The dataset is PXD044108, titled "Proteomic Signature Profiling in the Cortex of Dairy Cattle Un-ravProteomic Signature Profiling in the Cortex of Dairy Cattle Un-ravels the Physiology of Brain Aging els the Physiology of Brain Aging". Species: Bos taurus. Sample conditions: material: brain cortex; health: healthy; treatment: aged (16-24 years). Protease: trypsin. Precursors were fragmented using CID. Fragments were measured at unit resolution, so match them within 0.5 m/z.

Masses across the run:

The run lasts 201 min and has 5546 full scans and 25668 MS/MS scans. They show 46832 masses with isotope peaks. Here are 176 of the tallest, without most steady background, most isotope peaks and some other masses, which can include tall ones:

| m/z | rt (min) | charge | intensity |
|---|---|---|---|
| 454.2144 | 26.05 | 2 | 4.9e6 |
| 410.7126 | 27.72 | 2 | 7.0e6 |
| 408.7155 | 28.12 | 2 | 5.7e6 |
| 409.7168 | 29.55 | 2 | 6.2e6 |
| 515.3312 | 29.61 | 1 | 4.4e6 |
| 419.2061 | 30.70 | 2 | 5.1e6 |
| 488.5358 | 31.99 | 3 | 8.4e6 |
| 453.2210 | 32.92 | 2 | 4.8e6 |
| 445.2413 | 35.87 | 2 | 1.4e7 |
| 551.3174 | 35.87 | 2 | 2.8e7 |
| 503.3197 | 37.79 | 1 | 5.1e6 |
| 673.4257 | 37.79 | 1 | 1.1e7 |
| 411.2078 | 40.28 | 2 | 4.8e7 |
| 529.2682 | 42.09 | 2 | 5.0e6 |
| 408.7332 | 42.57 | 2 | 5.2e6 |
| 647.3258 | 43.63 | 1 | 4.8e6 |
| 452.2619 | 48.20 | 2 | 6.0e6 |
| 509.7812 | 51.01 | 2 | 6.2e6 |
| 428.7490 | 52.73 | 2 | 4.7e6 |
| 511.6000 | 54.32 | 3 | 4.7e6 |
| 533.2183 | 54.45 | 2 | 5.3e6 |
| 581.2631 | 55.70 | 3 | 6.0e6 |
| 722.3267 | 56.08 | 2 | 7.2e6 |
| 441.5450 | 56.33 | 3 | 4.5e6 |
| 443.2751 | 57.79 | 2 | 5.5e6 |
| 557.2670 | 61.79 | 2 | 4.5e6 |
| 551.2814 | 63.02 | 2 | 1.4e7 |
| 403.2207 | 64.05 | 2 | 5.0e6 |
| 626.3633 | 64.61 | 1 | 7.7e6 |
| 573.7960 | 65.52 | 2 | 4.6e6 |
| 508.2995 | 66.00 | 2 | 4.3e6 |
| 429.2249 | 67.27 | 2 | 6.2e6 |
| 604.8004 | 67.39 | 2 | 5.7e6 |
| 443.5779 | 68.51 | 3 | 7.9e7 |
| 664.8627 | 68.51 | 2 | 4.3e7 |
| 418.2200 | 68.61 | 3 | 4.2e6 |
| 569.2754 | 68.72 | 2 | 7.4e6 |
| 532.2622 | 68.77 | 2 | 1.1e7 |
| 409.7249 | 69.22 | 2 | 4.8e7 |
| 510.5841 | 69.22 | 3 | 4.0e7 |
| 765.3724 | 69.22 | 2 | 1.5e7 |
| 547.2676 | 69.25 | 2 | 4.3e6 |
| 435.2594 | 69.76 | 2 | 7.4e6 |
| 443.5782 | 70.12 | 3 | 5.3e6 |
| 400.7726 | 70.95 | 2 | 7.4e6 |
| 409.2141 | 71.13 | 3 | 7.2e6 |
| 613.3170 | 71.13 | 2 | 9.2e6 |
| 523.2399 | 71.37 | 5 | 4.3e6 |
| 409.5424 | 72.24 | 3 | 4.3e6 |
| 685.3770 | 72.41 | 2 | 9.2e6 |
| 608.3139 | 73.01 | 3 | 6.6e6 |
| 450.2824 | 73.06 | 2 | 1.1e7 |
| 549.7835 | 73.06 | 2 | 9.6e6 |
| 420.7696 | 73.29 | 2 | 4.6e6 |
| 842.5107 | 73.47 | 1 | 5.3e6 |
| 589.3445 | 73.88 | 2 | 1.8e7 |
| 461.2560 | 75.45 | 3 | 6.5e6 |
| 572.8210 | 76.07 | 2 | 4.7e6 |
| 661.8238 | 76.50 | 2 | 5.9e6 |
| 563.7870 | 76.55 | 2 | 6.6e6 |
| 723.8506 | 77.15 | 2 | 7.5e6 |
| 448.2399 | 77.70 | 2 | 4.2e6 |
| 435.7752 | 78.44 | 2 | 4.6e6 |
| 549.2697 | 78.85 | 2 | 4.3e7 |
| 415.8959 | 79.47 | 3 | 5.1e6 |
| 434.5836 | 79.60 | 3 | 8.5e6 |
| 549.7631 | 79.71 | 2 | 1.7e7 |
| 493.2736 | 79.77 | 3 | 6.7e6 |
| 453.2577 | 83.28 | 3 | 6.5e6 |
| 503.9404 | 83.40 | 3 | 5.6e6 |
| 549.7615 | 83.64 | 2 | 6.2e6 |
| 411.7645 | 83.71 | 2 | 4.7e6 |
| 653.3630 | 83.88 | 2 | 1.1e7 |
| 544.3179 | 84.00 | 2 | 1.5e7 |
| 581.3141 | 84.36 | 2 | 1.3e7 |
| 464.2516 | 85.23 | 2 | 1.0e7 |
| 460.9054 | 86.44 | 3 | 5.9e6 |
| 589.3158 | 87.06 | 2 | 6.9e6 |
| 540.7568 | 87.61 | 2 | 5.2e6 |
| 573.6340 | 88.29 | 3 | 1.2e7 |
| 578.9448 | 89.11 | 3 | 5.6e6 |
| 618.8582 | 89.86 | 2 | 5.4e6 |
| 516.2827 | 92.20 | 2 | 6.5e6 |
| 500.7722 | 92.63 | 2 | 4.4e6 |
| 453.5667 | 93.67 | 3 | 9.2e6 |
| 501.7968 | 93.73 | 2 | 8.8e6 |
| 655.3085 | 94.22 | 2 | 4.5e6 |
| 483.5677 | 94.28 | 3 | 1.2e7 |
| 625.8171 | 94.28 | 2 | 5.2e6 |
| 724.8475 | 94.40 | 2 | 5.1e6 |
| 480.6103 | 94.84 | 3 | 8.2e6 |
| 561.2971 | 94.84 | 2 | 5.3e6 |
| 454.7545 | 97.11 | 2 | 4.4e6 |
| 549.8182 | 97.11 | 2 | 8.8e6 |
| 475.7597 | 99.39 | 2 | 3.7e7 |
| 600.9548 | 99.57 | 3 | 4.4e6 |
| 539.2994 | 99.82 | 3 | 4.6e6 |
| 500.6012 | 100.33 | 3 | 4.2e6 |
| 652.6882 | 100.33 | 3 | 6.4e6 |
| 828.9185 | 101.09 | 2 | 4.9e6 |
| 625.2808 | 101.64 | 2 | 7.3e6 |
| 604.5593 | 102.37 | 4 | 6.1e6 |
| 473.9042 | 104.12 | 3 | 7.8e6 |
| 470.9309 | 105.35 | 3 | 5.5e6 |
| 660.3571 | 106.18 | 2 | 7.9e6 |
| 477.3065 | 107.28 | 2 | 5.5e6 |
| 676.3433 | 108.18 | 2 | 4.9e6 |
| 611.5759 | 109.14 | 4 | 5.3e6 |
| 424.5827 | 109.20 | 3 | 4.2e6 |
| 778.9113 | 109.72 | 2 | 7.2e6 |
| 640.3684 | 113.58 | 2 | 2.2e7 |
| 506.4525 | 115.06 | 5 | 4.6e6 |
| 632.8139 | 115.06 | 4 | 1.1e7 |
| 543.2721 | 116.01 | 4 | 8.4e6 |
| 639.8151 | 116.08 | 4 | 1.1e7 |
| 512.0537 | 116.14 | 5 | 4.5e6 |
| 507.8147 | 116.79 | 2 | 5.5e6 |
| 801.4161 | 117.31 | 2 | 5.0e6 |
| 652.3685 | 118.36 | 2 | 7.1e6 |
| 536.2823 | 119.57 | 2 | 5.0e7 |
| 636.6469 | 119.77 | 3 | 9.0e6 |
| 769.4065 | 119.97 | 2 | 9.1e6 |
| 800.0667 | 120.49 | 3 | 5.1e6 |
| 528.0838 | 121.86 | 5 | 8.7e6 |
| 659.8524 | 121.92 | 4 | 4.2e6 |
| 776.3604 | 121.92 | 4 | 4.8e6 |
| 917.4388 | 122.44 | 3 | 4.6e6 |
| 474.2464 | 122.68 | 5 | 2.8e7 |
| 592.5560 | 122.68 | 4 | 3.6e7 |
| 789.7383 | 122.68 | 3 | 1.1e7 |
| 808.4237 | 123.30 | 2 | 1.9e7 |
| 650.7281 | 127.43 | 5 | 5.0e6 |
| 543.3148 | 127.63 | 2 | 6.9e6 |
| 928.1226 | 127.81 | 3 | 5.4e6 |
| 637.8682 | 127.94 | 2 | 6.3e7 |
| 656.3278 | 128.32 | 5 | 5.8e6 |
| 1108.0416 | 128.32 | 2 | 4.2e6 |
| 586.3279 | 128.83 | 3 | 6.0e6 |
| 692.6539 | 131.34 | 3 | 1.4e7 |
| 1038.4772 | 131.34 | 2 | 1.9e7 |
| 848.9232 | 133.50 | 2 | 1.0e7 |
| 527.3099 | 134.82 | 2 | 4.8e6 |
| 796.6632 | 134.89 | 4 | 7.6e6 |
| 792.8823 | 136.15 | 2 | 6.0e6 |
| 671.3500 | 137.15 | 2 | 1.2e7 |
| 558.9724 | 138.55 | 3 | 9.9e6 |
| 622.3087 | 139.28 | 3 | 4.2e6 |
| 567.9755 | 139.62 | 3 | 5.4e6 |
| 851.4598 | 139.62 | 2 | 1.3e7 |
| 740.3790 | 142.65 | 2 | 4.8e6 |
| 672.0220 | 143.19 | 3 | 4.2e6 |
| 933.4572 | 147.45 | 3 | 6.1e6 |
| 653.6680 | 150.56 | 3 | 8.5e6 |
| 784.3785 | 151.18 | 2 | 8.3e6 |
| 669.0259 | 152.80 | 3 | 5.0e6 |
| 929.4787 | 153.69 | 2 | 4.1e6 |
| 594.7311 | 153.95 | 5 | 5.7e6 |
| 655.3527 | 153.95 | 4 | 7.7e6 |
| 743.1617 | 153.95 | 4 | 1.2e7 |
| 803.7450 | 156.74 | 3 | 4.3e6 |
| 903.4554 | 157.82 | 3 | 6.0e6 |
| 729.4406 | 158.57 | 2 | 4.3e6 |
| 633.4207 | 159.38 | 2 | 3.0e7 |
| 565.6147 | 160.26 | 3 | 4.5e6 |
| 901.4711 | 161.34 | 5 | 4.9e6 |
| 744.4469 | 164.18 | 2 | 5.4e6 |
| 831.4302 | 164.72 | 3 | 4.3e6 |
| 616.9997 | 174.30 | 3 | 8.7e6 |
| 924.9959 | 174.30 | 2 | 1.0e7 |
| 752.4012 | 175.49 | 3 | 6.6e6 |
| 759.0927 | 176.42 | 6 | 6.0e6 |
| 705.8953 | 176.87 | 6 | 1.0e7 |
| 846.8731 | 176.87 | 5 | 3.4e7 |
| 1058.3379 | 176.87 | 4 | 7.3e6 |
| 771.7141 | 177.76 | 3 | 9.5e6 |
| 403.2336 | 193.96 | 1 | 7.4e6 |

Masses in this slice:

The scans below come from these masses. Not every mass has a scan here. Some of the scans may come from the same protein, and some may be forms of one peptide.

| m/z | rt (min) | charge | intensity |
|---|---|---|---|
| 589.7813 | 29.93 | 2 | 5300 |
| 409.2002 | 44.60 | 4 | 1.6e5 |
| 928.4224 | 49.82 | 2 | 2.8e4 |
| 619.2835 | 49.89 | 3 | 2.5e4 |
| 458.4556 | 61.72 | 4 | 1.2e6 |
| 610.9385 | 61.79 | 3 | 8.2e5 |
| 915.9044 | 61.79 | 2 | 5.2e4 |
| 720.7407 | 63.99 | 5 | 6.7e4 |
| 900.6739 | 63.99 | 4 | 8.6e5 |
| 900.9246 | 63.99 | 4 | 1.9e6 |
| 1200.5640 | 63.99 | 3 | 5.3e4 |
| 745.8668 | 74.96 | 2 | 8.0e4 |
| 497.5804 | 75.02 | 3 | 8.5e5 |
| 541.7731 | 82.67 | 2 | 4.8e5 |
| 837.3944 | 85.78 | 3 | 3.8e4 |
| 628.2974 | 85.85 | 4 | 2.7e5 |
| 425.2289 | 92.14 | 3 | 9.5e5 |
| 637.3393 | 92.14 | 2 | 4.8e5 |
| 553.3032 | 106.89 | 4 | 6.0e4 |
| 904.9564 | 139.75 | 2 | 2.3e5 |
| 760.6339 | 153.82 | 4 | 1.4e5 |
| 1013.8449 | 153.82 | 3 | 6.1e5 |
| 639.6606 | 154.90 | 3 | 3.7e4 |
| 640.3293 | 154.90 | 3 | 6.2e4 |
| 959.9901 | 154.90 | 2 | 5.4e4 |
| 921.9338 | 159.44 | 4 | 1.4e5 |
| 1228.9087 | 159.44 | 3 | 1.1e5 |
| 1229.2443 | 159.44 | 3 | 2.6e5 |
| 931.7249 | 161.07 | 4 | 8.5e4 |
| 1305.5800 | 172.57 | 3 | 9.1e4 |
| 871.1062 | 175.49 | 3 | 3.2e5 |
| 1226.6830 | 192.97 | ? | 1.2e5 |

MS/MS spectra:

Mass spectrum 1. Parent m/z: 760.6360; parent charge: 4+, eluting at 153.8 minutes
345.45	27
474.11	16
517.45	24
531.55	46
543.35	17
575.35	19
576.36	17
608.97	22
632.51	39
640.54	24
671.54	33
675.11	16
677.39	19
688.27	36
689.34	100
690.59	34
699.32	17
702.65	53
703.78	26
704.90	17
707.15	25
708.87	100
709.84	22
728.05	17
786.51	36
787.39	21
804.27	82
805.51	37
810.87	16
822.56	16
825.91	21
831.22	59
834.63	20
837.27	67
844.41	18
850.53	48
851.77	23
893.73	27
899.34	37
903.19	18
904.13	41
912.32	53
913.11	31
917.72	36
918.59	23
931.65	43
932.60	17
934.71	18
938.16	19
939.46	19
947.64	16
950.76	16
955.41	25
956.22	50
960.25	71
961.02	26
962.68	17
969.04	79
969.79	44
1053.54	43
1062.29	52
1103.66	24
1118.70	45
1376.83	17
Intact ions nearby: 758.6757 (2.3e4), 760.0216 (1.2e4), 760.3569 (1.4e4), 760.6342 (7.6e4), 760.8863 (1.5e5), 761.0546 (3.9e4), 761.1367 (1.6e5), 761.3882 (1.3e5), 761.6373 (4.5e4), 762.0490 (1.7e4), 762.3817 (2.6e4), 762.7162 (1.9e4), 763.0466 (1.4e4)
Best hit: QVYMALPQGDKVQAMYIWIDGTGEGLR - 99%
Ions assigned: y3 at 345.45 | y5 at 531.55 | b5-H2O at 575.35 | y11^2+ at 608.97 | y6 at 632.51 | y7 at 689.34 | y8 at 804.27 | b15^2+ at 831.22 | y9 at 917.72 | y9 M+1 at 918.59 | b8 at 931.65 | b8 M+1 at 932.60 | b17-H2O^2+ or y17-H2O^2+ at 960.25 | y17^2+ or b17^2+ at 969.04 | b18^2+ at 1062.29 | y10 or b10 at 1103.66 | b19^2+ at 1118.70 | b25^2+ at 1376.83

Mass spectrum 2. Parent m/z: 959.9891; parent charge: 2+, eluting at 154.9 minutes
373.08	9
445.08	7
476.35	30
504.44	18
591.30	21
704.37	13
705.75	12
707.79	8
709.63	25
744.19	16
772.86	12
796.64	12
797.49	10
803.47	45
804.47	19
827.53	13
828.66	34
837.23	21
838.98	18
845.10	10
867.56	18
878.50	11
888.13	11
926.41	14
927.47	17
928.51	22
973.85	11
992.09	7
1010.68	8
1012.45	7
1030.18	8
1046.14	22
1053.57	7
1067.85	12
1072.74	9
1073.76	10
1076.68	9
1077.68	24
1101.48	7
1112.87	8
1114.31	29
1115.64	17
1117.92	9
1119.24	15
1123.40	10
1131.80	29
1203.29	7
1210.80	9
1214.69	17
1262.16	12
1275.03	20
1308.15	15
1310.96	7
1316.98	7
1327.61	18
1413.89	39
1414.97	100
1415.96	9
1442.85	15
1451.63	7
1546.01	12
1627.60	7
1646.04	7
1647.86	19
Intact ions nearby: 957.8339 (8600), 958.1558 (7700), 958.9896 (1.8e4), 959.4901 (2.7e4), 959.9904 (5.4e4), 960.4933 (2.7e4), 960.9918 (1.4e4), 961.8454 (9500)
Best hit: LMQMPDEVGIVIDGFPR isolated at M+2 - 98%
Ions assigned: b3 at 373.08 | y4 at 476.35 | b4 at 504.44 | y5 at 591.30 | y6 at 704.37 | y13^2+ at 707.79 | y14^2+ at 772.86 | y7 at 803.47 | y7 M+1 at 804.47 | b7-H2O at 827.53 | y15^2+ at 837.23 | b8-H2O at 926.41 | b8-NH3 at 927.47 | y10 at 1072.74 | y12 at 1316.98 | y13 at 1413.89 | b15 at 1646.04

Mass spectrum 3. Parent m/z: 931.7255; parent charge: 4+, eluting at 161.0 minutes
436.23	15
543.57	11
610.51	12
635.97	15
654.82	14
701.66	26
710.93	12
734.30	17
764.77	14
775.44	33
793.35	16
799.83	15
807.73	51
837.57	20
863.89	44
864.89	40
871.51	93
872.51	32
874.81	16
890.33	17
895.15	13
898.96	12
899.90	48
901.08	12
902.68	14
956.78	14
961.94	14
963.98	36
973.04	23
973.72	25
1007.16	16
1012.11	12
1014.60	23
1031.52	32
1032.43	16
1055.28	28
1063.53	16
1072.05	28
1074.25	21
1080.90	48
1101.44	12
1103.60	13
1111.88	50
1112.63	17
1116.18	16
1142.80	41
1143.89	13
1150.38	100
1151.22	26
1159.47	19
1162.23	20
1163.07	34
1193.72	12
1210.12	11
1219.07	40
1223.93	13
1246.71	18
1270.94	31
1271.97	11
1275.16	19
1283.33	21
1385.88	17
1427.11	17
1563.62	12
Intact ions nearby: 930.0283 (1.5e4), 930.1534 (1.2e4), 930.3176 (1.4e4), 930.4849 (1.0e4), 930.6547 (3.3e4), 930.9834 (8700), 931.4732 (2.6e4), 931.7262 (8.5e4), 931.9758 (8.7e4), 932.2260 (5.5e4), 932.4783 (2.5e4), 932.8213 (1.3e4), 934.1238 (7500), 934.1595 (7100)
Best hit: FKDLGEEHFKGLVLIAFSQYLQQC(cam)PFDEHVK isolated at M+1 - 55%; FKDLGEEHFKGLVLIAFSQ(deam)YLQQC(cam)PFDEHVK - 20%; FKDLGEEHFKGLVLIAFSQYLQ(deam)QC(cam)PFDEHVK - 5%
Ions assigned, assuming the first: y7^2+ at 436.23 | b12^2+ at 701.66 | b20^3+ at 775.44 | b14^2+ at 807.73 | b15^2+ at 863.89 | y7 at 871.51 | y7 M+1 at 872.51 | b16^2+ at 899.90 | b17^2+ at 973.04 | y25^3+ at 1012.11 | y8 at 1031.52 | y8 M+1 at 1032.43 | y27^3+ at 1074.25 | b19^2+ at 1080.90 | b9 at 1103.60 | y28^3+ or y18^2+ at 1111.88 | y29^3+ at 1150.38 | y9 at 1159.47 | b21^2+ at 1219.07 | y21^2+ at 1246.71 | b24^2+ at 1427.11 | y12 at 1563.62

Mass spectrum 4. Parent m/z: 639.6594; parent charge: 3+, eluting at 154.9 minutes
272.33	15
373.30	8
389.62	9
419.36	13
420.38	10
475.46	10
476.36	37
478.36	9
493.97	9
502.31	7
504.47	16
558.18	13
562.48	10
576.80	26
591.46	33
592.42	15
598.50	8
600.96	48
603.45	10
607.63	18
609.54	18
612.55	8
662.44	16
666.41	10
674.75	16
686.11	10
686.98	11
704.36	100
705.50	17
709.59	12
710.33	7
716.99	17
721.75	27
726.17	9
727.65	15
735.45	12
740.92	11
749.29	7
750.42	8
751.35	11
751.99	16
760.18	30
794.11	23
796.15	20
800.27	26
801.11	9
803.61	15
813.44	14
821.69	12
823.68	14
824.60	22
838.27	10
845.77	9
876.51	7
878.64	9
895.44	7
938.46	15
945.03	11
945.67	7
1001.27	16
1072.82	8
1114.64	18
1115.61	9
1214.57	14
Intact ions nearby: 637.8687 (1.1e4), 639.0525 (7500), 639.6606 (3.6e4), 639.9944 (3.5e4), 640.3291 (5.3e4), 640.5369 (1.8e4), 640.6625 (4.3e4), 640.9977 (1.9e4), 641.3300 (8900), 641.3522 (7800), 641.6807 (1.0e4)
Best hit: LMQMPDEVGIVIDGFPR - 99%
Ions assigned: y2 at 272.33 | b3 at 373.30 | y3 at 419.36 | y4 at 476.36 | b4 at 504.47 | b10^2+ at 558.18 | y5 at 591.46 | y5 M+1 at 592.42 | b11-H2O^2+ at 598.50 | b11^2+ at 607.63 | y6 at 704.36 | y6 M+1 at 705.50 | b13^2+ at 721.75 | y7 at 803.61 | b15^2+ at 823.68 | y10 at 1072.82 | b10 at 1114.64 | b10 M+1 at 1115.61

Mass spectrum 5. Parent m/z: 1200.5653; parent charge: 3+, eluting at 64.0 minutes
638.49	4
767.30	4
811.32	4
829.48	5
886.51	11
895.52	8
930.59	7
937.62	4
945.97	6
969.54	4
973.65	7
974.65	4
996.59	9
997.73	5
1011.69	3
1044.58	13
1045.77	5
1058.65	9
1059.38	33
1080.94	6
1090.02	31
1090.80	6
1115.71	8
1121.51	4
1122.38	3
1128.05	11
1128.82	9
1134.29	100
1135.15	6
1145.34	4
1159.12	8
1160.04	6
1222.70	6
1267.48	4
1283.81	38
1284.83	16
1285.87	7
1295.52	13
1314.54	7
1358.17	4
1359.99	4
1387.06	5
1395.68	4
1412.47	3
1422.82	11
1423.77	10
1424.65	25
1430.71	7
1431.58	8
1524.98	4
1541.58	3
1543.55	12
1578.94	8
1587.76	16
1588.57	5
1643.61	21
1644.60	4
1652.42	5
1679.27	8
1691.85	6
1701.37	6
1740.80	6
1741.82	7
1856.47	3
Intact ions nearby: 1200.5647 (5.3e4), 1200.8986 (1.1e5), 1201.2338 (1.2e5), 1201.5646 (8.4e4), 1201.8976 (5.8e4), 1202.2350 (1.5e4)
Best hit: AEPEPTEGAEGKPEPPKDAEQEPAAASGPSTGGDAPK - 90%
Ions assigned: y9 at 829.48 | y10 at 886.51 | y11 at 973.65 | y11 M+1 at 974.65 | b10 at 1011.69 | y12 at 1044.58 | y12 M+1 at 1045.77 | y33^3+ at 1058.65 | y23^2+ at 1090.02 | y13 at 1115.71 | y35^3+ at 1134.29 | b22^2+ at 1159.12 | y15 at 1283.81 | y15 M+1 at 1284.83 | y27^2+ at 1295.52 | y28^2+ at 1359.99 | b14 at 1422.82 | b34^2+ at 1643.61

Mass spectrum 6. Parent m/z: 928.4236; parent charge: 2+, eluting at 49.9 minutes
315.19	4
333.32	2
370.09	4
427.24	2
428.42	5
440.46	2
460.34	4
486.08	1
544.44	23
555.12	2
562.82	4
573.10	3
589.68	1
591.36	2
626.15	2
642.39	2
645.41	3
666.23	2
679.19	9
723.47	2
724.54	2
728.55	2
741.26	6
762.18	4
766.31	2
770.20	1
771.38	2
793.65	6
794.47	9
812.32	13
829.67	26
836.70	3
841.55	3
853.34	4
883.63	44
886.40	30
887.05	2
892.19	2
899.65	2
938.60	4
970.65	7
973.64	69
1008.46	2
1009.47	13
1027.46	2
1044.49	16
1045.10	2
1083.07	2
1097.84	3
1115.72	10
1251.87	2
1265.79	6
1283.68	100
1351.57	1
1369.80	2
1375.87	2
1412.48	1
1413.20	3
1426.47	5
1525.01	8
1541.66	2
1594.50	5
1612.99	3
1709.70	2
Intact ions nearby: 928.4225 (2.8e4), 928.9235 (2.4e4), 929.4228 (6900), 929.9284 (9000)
Relative to scan 5, the neutral mass is about 1743.84 Da lighter. Shared peaks include scan 5's y9, y10, y11, y12, y13 and y15.
Best hit: DAEQEPAAASGPSTGGDAPK - 99%
Ions assigned: y3 at 315.19 | b4-NH3 at 427.24 | y6 at 544.44 | b5-H2O at 555.12 | b5 at 573.10 | y7 at 645.41 | b7-H2O at 723.47 | b7 at 741.26 | b8-H2O at 794.47 | b8 at 812.32 | y9 at 829.67 | b9 at 883.63 | y10 at 886.40 | b10 at 970.65 | y11 at 973.64 | b11-H2O at 1009.47 | y12 at 1044.49 | y13 at 1115.72 | y15-H2O at 1265.79 | y15 at 1283.68 | b15-H2O at 1351.57 | b15 at 1369.80 | b16 at 1426.47 | b17 at 1541.66 | b19 at 1709.70

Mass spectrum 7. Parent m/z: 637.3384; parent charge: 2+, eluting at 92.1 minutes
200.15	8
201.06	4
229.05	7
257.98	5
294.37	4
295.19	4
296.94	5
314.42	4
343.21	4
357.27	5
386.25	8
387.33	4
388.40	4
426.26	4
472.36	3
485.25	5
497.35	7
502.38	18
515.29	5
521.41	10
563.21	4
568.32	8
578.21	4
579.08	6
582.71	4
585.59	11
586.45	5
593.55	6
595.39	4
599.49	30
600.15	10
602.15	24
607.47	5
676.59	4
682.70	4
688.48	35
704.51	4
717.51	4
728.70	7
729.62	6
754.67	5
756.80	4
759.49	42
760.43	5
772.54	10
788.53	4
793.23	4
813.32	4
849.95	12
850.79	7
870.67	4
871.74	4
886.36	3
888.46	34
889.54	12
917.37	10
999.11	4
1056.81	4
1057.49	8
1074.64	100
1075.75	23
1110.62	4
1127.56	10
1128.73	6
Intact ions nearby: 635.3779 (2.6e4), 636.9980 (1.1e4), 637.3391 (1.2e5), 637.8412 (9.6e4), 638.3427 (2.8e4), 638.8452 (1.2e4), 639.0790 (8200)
Best hit: AKWEAWNLQK - 99%
Ions assigned: b2 at 200.15 | b3 at 386.25 | y3 at 388.40 | y4-NH3 at 485.25 | b4-H2O at 497.35 | y4 at 502.38 | b4 at 515.29 | b5-H2O at 568.32 | y9^2+ at 602.15 | y5 at 688.48 | y6 at 759.49 | y6 M+1 at 760.43 | b6 at 772.54 | y7 at 888.46 | y7 M+1 at 889.54 | y8-NH3 at 1057.49 | y8 at 1074.64 | y8 M+1 at 1075.75 | b9-NH3 at 1110.62 | b9 at 1127.56 | b9 M+1 at 1128.73

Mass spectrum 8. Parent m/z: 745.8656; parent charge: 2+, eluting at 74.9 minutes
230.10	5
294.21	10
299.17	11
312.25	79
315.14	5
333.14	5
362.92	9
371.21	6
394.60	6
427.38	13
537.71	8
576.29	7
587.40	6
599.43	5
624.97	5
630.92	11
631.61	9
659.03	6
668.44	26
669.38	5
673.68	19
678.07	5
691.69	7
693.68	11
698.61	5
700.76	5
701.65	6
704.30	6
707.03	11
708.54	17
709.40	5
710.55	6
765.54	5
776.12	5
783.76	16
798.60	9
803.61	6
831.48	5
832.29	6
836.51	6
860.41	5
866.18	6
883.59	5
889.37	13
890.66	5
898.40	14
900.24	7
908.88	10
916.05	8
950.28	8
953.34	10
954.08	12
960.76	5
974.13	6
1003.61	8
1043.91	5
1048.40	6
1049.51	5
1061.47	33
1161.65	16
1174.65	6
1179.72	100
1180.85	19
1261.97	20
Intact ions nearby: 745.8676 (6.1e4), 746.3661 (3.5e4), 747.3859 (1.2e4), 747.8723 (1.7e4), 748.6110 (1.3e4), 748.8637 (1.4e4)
Best hit: TQSIYDDLKN(deam)HR - 99%
Ions assigned: b2 at 230.10 | y2-H2O at 294.21 | b3-H2O at 299.17 | y2 at 312.25 | y3 at 427.38 | b5-NH3 at 576.29 | y10^2+ at 631.61 | y5 at 668.44 | y5 M+1 at 669.38 | b6 at 708.54 | b6 M+1 at 709.40 | y6-H2O at 765.54 | y6 at 783.76 | y7 at 898.40 | y8 at 1061.47 | b10-H2O at 1161.65 | y9 at 1174.65 | b10 at 1179.72 | b10 M+1 at 1180.85 | y10 at 1261.97

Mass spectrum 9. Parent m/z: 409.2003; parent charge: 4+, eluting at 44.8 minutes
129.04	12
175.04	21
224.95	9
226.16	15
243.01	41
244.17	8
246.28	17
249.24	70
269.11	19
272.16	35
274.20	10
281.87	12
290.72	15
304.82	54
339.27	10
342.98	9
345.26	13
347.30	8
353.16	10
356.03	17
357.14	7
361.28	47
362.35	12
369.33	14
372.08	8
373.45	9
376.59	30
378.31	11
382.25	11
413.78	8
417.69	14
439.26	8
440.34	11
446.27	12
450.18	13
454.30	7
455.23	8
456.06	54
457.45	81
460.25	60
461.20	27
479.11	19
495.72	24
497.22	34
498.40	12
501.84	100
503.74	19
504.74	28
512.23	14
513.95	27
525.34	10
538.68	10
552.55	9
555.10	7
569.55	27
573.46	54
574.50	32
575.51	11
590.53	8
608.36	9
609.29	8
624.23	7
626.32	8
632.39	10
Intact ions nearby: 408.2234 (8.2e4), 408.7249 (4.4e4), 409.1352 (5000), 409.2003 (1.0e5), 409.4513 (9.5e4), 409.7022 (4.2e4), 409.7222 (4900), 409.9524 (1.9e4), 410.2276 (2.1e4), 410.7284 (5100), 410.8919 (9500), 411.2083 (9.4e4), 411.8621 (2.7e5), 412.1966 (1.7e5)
Best hit: MHDSHLSAEEPKPR - 99%
Ions assigned: y1 at 175.04 | y4^2+ at 249.24 | b2 at 269.11 | y2 at 272.16 | b5^2+ at 304.82 | a3 at 356.03 | b6^2+ at 361.28 | y3-H2O at 382.25 | y7^2+ at 413.78 | b8^2+ at 440.34 | y12^3+ at 456.06 | y8^2+ at 457.45 | y4 at 497.22 | y4 M+1 at 498.40 | y13^3+ at 501.84 | b9^2+ or y9-H2O^2+ at 504.74 | y9^2+ at 513.95 | y5 at 626.32

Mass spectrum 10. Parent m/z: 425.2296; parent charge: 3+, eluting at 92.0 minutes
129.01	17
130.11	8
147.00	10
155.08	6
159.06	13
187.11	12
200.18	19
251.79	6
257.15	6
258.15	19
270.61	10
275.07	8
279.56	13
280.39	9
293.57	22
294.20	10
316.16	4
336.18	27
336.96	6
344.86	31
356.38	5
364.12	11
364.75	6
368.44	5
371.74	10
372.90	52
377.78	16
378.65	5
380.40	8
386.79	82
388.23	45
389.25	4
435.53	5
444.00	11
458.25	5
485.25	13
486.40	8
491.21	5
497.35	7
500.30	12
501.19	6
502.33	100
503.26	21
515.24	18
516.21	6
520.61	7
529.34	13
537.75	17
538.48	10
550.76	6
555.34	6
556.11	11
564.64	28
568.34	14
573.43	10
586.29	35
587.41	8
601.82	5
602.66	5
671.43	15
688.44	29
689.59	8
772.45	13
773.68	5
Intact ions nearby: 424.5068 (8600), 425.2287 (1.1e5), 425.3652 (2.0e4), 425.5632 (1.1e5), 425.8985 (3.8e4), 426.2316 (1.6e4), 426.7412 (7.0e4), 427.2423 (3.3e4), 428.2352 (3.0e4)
Same neutral mass as scan 7, in a different charge state and at about the same time. Shared peaks include that scan's b2, b4, b6, y3, y4, y5 and y9^2+.
Best hit: AKWEAWNLQK - 99%
Ions assigned: y1 at 147.00 | Imm-W at 159.06 | b2 at 200.18 | y4^2+ at 251.79 | y2-H2O at 257.15 | y2-NH3 or b4^2+ at 258.15 | b5^2+ at 293.57 | y5^2+ at 344.86 | b6-H2O^2+ at 377.78 | y6^2+ at 380.40 | b6^2+ at 386.79 | y3 at 388.23 | y3 M+1 at 389.25 | b7^2+ at 444.00 | b4-H2O at 497.35 | b8^2+ at 500.30 | y4 at 502.33 | y4 M+1 at 503.26 | b4 at 515.24 | b4 M+1 at 516.21 | y8^2+ at 537.75 | b9-H2O^2+ at 555.34 | b9^2+ at 564.64 | b5-H2O at 568.34 | b5 at 586.29 | b5 M+1 at 587.41 | y9^2+ at 601.82 | y5 at 688.44 | y5 M+1 at 689.59 | b6 at 772.45

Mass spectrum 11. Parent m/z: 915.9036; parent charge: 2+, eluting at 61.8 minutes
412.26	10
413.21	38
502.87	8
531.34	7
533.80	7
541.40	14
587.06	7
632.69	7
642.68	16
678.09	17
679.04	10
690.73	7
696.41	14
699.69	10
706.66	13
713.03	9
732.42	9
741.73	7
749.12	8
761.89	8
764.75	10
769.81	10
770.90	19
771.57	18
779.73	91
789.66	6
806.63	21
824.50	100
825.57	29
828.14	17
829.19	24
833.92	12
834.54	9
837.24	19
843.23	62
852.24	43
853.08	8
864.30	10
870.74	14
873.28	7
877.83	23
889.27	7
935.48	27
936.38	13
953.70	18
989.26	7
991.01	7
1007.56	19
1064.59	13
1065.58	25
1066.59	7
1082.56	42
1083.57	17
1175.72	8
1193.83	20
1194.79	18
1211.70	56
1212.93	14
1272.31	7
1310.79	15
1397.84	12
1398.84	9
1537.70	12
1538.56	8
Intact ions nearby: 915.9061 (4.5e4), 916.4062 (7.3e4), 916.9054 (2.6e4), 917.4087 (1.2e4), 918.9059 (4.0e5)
Best hit: SADC(cam)SVEEEPWKHEK - 99%
Ions assigned: y3 at 413.21 | y4 at 541.40 | y11^2+ at 699.69 | y12^2+ at 779.73 | y6 at 824.50 | y6 M+1 at 825.57 | y13^2+ at 837.24 | b14^2+ at 843.23 | y7-H2O at 935.48 | y7-H2O M+1 at 936.38 | y7 at 953.70 | b9-H2O at 989.26 | b9 at 1007.56 | y8-H2O at 1064.59 | y8-NH3 at 1065.58 | y8-NH3 M+1 at 1066.59 | y8 at 1082.56 | y8 M+1 at 1083.57 | y9 at 1211.70 | y10 at 1310.79 | y11 at 1397.84 | y11 M+1 at 1398.84 | b13-H2O at 1537.70 | b13-H2O M+1 at 1538.56

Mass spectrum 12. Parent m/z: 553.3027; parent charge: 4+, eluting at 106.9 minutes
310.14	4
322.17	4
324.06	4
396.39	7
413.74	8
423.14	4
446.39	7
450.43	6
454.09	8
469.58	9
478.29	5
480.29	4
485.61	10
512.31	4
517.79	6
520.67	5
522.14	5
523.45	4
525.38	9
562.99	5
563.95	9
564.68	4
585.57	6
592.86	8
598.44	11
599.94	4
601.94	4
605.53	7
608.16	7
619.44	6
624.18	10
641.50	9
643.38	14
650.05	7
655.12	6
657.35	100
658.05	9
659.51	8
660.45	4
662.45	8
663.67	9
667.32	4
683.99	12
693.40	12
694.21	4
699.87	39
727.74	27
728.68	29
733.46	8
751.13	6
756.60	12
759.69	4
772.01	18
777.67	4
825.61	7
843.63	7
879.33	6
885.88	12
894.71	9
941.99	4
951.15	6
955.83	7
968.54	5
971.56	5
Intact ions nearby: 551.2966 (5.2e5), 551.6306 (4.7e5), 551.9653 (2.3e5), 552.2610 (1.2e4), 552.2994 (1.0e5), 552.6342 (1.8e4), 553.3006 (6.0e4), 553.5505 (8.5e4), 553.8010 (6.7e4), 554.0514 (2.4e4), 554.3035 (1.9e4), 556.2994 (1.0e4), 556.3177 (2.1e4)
Best hit: LKTRPDDEELKELYGLYK - 90%
Ions assigned: y9^2+ at 563.95 | y5 at 643.38 | y16^3+ at 657.35 | b11^2+ at 663.67 | y11-H2O^2+ at 683.99 | y17^3+ at 699.87 | y6 at 756.60 | b15^2+ at 894.71 | b16^2+ at 951.15

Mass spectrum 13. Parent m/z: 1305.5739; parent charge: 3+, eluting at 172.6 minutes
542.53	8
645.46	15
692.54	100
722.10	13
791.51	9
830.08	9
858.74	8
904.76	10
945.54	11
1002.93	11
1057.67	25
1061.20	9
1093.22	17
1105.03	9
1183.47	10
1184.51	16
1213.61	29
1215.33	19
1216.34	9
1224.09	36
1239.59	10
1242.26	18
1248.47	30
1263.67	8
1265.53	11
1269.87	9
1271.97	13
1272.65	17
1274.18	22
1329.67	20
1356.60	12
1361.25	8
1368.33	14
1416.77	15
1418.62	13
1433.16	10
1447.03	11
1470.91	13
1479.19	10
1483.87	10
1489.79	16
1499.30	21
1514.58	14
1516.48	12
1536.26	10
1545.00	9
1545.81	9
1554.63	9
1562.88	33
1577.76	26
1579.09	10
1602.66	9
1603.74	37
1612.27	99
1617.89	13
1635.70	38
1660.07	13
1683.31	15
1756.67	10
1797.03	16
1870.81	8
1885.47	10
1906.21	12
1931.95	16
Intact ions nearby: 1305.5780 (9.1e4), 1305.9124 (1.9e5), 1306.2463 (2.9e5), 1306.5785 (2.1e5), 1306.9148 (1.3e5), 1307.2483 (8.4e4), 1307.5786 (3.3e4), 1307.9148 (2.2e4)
Best hit: C(cam)IEELPEWNFDGSSTFQSEGSNSDMYLVPAAMFR - 90%
Ions assigned: b5 at 645.46 | y6 at 692.54 | y7 at 791.51 | y15^2+ at 830.08 | y8 at 904.76 | b8 at 1057.67 | b11-NH3 at 1416.77 | b27^2+ at 1562.88 | b13 at 1577.76 | b28^2+ at 1612.27 | y29^2+ at 1635.70 | b33^2+ at 1870.81

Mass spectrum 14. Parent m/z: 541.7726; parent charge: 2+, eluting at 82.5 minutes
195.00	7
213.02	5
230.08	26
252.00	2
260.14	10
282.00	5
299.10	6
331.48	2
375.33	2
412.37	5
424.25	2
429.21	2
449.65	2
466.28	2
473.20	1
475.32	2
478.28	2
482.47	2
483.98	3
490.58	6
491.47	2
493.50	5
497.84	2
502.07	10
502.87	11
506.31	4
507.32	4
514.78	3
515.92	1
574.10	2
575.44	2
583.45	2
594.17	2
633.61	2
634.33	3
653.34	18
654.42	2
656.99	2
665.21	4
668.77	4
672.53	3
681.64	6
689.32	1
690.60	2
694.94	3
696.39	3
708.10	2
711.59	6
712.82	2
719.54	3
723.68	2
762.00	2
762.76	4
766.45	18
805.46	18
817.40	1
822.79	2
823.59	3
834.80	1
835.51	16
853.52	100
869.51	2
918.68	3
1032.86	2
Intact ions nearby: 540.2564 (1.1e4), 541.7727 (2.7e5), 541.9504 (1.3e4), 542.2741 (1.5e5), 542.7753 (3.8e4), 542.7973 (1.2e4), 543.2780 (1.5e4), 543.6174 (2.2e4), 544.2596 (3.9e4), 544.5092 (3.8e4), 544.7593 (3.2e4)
Against scan 8, this peptide measures about 408.19 Da lighter. The peaks in common include scan 8's b2. Shifted by that mass: scan 8's y5 to 260.14 (y2 here), y6 to 375.33 (y3 here), y8 to 653.34 (y5 here), y9 to 766.45 (y6 here), y10 to 853.52 (y7 here).
Best hit: TQSIYDDLK - 99%
Ions assigned: b2-NH3 at 213.02 | b2 at 230.08 | y2 at 260.14 | b3-H2O at 299.10 | y3 at 375.33 | b4-H2O at 412.37 | y5 at 653.34 | y5 M+1 at 654.42 | y6 at 766.45 | b7-H2O at 805.46 | y7-H2O at 835.51 | y7 at 853.52

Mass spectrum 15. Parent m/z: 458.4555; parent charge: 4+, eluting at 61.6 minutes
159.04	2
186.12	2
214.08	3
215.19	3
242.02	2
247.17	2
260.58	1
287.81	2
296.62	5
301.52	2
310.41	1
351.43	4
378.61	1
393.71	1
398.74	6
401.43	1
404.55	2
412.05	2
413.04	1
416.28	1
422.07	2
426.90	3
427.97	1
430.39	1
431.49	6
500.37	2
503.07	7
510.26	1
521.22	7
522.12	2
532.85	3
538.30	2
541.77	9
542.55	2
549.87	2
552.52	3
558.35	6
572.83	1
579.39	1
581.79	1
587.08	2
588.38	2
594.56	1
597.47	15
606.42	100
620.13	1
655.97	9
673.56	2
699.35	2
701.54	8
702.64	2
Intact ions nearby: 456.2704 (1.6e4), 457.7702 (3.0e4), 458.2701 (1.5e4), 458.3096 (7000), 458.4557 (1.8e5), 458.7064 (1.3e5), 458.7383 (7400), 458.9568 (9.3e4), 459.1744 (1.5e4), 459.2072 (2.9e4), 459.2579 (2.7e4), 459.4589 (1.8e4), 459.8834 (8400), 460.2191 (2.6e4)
Best hit: SADC(cam)SVEEEPWKHEK - 99%
Ions assigned: b5-H2O at 503.07 | b5 at 521.22 | b5 M+1 at 522.12 | y8-H2O^2+ at 532.85 | y8^2+ at 541.77 | y13^3+ at 558.35 | y9-H2O^2+ at 597.47 | y9^2+ at 606.42 | y10^2+ at 655.97

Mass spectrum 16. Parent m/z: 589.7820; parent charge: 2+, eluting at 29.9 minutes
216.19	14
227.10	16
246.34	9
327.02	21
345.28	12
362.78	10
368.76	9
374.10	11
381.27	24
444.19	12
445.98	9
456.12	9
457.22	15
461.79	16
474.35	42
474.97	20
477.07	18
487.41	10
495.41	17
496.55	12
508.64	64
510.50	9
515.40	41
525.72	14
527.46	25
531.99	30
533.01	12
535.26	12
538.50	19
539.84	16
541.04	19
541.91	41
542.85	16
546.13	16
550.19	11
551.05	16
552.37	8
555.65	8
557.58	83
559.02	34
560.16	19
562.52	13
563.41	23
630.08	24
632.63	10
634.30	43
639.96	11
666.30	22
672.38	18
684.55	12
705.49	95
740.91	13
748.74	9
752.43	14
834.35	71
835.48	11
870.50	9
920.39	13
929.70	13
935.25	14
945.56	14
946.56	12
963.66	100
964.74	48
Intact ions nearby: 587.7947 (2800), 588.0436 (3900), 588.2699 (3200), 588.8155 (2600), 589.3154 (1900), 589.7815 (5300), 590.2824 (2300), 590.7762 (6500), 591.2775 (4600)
Best hit: SKEEAC(cam)EAVR - 99%
Ions assigned: b2 at 216.19 | b3 or y3 at 345.28 | b4-NH3 at 457.22 | y4 or b4 at 474.35 | y5 at 634.30 | y6 at 705.49 | y7 or b7 at 834.35 | y8 at 963.66 | y8 M+1 at 964.74

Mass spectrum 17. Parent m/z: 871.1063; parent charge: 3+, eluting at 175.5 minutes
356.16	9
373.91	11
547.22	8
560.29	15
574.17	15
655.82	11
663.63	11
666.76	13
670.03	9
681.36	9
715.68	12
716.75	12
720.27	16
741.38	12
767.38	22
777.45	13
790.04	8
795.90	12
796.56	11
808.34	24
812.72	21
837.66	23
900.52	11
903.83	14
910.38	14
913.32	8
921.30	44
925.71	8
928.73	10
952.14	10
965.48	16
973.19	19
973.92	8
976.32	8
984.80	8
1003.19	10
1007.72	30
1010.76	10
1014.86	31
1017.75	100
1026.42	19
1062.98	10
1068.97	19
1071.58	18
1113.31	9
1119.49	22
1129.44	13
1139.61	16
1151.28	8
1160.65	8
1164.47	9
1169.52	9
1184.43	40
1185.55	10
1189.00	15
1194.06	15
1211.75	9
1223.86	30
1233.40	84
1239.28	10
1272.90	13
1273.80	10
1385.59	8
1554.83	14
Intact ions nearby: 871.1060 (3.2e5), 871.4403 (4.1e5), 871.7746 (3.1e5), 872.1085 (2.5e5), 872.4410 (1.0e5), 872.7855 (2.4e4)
Best hit: QPIQITMPFTDIGTFETMWQVK - 90%
Ions assigned: y4 at 560.29 | b6 at 681.36 | b7 at 812.72 | y15^2+ at 900.52 | y7 at 921.30 | b17-H2O^2+ at 952.14 | b18-H2O^2+ at 1017.75 | b19^2+ at 1119.49 | b10-H2O at 1139.61 | y9 at 1169.52 | y20^2+ at 1194.06 | b21^2+ at 1233.40 | b11 at 1272.90 | b11 M+1 at 1273.80

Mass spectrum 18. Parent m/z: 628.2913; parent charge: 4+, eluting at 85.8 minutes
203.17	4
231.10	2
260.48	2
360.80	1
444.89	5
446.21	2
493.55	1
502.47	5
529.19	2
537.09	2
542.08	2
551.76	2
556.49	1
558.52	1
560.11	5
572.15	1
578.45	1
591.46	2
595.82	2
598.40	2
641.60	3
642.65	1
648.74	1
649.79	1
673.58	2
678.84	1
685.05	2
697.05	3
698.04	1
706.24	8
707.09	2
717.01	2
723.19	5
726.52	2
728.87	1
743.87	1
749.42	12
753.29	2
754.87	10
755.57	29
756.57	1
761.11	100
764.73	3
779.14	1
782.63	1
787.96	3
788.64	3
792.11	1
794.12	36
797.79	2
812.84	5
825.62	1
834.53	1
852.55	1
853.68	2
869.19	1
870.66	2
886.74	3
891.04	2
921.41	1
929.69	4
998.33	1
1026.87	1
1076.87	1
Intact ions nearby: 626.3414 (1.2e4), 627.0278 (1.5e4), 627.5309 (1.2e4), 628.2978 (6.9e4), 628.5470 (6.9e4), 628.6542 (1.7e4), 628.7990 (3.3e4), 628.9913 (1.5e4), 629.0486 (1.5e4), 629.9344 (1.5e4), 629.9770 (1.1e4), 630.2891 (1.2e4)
Best hit: MVNNGHSFNVEYDDSQDKAVLK - 90%
Ions assigned: a2 at 203.17 | y9^2+ at 502.47 | y11^2+ at 641.60 | y6 at 673.58 | y12^2+ at 706.24 | y13^2+ at 755.57 | y20^3+ at 761.11 | y21^3+ at 794.12 | y16^2+ at 929.69

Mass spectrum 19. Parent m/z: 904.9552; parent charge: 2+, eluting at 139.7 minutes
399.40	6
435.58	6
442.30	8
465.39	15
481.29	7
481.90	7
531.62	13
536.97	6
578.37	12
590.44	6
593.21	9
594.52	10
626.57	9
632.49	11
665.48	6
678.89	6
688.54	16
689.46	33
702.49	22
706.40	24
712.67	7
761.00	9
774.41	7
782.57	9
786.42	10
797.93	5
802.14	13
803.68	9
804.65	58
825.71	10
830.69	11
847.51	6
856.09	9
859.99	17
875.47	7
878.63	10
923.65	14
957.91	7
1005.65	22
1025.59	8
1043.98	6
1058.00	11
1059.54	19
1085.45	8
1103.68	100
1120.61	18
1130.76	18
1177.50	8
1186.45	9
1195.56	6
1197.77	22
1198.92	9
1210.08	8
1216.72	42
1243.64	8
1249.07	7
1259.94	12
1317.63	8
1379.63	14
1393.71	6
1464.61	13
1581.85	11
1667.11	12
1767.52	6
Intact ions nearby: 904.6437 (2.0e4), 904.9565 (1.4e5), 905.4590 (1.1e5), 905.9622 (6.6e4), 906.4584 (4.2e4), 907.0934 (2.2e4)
Compared with scan 1, the neutral mass is about 1230.62 Da lighter. Shared peaks include that scan's y5, y6, y7 and y8.
Best hit: VQAMYIWIDGTGEGLR - 99%
Ions assigned: y5 at 531.62 | b5 at 593.21 | y6 at 632.49 | b6-H2O at 688.54 | y7 at 689.46 | b6 at 706.40 | y14-H2O^2+ at 782.57 | y8-H2O at 786.42 | y8 at 804.65 | b7-NH3 at 875.47 | b8 at 1005.65 | y10 at 1103.68 | b9 at 1120.61 | b10 at 1177.50 | y11 at 1216.72 | b12-H2O at 1317.63 | y12 at 1379.63 | b13 at 1464.61 | y14 at 1581.85

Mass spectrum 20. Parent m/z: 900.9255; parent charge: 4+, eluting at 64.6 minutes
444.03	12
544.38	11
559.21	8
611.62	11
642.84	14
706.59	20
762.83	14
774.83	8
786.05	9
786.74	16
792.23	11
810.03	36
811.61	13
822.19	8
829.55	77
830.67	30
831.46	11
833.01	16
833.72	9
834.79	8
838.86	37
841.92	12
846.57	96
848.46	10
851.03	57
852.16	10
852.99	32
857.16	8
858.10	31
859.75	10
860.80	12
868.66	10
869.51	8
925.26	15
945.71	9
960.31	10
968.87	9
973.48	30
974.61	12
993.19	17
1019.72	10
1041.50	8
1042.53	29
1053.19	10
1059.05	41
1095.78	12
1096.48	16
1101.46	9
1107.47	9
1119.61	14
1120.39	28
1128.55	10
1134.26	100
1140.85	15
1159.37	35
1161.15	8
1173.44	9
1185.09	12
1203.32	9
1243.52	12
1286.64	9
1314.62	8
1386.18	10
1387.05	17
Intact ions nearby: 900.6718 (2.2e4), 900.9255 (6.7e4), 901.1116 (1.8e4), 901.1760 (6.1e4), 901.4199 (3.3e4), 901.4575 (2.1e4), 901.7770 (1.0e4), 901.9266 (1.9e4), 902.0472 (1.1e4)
Best hit: AEPEPTEGAEGKPEPPKDAEQEPAAASGPSTGGDAPK isolated at M+1 - 50%; AEPEPTEGAEGKPEPPKDAEQ(deam)EPAAASGPSTGGDAPK - 30%
Deamidation and a 13C precursor both add about 1 Da.
Ions assigned, assuming the first: y6 at 544.38 | y9 at 829.55 | y9 M+1 at 830.67 | b25^3+ at 852.99 | y11 at 973.48 | y11 M+1 at 974.61 | b31^3+ at 1019.72 | y35^3+ at 1134.26 | b22^2+ at 1159.37 | b24^2+ at 1243.52 | b28^2+ or y29-H2O^2+ at 1386.18

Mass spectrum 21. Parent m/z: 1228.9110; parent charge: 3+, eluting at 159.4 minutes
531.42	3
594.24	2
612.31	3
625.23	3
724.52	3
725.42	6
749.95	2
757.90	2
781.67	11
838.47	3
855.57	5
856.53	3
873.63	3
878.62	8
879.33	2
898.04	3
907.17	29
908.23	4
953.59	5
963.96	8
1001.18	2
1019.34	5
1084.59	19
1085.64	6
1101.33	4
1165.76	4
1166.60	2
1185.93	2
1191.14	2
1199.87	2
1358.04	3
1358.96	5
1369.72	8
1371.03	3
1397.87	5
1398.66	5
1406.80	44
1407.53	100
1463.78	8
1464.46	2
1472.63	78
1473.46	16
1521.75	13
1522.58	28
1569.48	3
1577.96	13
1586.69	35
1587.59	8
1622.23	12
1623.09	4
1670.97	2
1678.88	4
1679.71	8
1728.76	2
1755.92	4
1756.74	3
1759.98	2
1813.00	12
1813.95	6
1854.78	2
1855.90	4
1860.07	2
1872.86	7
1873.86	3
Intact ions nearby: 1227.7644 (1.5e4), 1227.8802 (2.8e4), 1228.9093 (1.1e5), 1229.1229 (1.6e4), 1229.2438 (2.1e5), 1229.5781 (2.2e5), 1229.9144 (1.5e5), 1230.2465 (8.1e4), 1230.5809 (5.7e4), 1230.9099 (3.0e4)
Best hit: IGGTNAEVMPAQWEFQIGPC(cam)EGIDMGDHLWVAR - 99%
Ions assigned: y4 at 531.42 | b8-NH3 at 725.42 | y13^2+ at 749.95 | y6 at 781.67 | b9 at 873.63 | y16^2+ at 907.17 | y8 at 953.59 | y9 at 1084.59 | y9 M+1 at 1085.64 | y19^2+ at 1101.33 | y20^2+ at 1165.76 | y12 at 1369.72 | y24^2+ at 1406.80 | y25^2+ at 1472.63 | b29^2+ at 1577.96 | y27^2+ at 1586.69 | y28^2+ at 1622.23 | b30^2+ at 1670.97 | y29^2+ at 1678.88 | b16 at 1759.98 | y16 at 1813.00 | y16 M+1 at 1813.95 | b17-NH3 at 1855.90 | b17 at 1872.86 | b17 M+1 at 1873.86

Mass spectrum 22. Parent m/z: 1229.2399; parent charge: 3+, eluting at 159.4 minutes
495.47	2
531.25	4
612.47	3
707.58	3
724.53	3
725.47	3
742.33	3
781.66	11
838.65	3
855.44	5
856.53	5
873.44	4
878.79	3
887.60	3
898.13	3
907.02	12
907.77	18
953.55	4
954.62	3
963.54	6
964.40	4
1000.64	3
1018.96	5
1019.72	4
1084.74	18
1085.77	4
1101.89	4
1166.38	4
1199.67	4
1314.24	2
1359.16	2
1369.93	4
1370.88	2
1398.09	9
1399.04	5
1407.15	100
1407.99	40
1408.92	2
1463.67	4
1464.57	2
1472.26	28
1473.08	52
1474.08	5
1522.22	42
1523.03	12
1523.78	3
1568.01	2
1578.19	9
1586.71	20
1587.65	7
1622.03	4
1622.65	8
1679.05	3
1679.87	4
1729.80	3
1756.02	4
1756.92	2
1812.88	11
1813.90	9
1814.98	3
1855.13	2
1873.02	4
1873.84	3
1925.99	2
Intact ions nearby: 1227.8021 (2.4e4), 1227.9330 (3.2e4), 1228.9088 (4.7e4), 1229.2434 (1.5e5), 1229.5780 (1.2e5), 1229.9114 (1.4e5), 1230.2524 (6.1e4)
Compared with scan 21, the neutral mass is about 0.99 Da heavier. Shared peaks include that scan's y9, y12, y16, y16^2+, y24^2+, y25^2+, y27^2+ and y28^2+.
Best hit: IGGTNAEVMPAQWEFQ(deam)IGPC(cam)EGIDMGDHLWVAR - 75%; IGGTNAEVMPAQ(deam)WEFQIGPC(cam)EGIDMGDHLWVAR - 15%
The peaks do not settle the modification site.
Ions assigned, assuming the first: y4 at 531.25 | b8-H2O at 724.53 | b8-NH3 at 725.47 | b8 at 742.33 | y6 at 781.66 | b9-H2O at 855.44 | b9-NH3 at 856.53 | b9 at 873.44 | y16^2+ at 907.02 | y17^2+ at 963.54 | y9 at 1084.74 | y19^2+ at 1101.89 | y20^2+ at 1166.38 | y10 at 1199.67 | y12 at 1369.93 | y12 M+1 at 1370.88 | y24-H2O^2+ at 1398.09 | y24^2+ at 1407.15 | y25^2+ at 1473.08 | b29^2+ or y27-H2O^2+ at 1578.19 | y27^2+ at 1586.71 | y28^2+ at 1622.65 | y30^2+ at 1729.80 | y15 at 1756.02 | y15 M+1 at 1756.92 | y16 at 1812.88 | y16 M+1 at 1813.90 | y17 at 1925.99

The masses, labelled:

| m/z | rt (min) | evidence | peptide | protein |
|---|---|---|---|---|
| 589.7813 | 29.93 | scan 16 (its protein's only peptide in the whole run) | SKEEAC(cam)EAVR | GART (rests on one peptide) |
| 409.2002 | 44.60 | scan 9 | MHDSHLSAEEPKPR | SLC1A2 |
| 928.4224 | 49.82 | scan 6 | DAEQEPAAASGPSTGGDAPK | BASP1 |
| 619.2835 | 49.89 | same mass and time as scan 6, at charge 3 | DAEQEPAAASGPSTGGDAPK | BASP1 |
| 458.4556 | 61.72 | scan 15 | SADC(cam)SVEEEPWKHEK | SLC1A2 |
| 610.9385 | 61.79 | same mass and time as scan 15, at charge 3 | SADC(cam)SVEEEPWKHEK | SLC1A2 |
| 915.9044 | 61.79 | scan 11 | SADC(cam)SVEEEPWKHEK | SLC1A2 |
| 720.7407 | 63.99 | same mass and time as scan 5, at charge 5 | AEPEPTEGAEGKPEPPKDAEQEPAAASGPSTGGDAPK | BASP1 |
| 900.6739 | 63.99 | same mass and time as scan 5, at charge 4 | AEPEPTEGAEGKPEPPKDAEQEPAAASGPSTGGDAPK | BASP1 |
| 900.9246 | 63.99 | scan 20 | AEPEPTEGAEGKPEPPKDAEQEPAAASGPSTGGDAPK isolated at M+1 (uncertain) | BASP1, if the peptide is right |
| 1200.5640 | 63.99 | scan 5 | AEPEPTEGAEGKPEPPKDAEQEPAAASGPSTGGDAPK | BASP1 |
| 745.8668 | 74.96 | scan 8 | TQSIYDDLKN(deam)HR | SLC1A2 |
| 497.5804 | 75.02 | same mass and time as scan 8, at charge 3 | TQSIYDDLKN(deam)HR | SLC1A2 |
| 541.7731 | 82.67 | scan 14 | TQSIYDDLK | SLC1A2 |
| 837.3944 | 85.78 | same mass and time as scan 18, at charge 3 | MVNNGHSFNVEYDDSQDKAVLK | CA2 |
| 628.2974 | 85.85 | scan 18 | MVNNGHSFNVEYDDSQDKAVLK | CA2 |
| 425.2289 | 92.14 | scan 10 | AKWEAWNLQK | ACBD7 |
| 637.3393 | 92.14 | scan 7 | AKWEAWNLQK | ACBD7 |
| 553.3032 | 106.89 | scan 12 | LKTRPDDEELKELYGLYK | ACBD7 |
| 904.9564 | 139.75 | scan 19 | VQAMYIWIDGTGEGLR | GLUL |
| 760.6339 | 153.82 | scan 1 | QVYMALPQGDKVQAMYIWIDGTGEGLR | GLUL |
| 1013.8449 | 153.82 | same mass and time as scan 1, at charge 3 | QVYMALPQGDKVQAMYIWIDGTGEGLR | GLUL |
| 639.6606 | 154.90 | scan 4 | LMQMPDEVGIVIDGFPR | Ak5 |
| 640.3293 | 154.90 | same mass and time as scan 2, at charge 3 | LMQMPDEVGIVIDGFPR isolated at M+2 | Ak5 |
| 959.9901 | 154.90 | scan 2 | LMQMPDEVGIVIDGFPR isolated at M+2 | Ak5 |
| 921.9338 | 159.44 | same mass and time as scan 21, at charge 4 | IGGTNAEVMPAQWEFQIGPC(cam)EGIDMGDHLWVAR | GLUL |
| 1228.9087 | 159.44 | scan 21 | IGGTNAEVMPAQWEFQIGPC(cam)EGIDMGDHLWVAR | GLUL |
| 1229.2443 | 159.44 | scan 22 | IGGTNAEVMPAQWEFQ(deam)IGPC(cam)EGIDMGDHLWVAR (site uncertain) | GLUL |
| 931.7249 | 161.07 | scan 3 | FKDLGEEHFKGLVLIAFSQYLQQC(cam)PFDEHVK isolated at M+1 (modification uncertain) | ALB |
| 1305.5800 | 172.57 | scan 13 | C(cam)IEELPEWNFDGSSTFQSEGSNSDMYLVPAAMFR | GLUL |
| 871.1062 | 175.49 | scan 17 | QPIQITMPFTDIGTFETMWQVK | CNRIP1 |
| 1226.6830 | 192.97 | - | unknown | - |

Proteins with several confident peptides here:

- Scans 1, 13, 19, 21 and 22: 4 peptides of Glutamine synthetase (GLUL, P15103). These scans cover residues 15-41, 53-86 and 190-222 of its 373 residues.
- Scans 5 and 6: 2 peptides of Brain acid soluble protein 1 (BASP1, P80724). These scans cover residues 88-124 of its 227 residues. Scan 20 may belong here too.
- Scans 7, 10 and 12: 2 peptides of Acyl-CoA-binding domain-containing protein 7 (ACBD7, Q3SZF0). These scans cover residues 17-34 and 55-64 of its 88 residues.
- Scans 8, 9, 11, 14 and 15: 4 peptides of Amino acid transporter (SLC1A2, A0AAA9TV02). These scans cover residues 18-31, 519-530 and 560-574 of its 574 residues.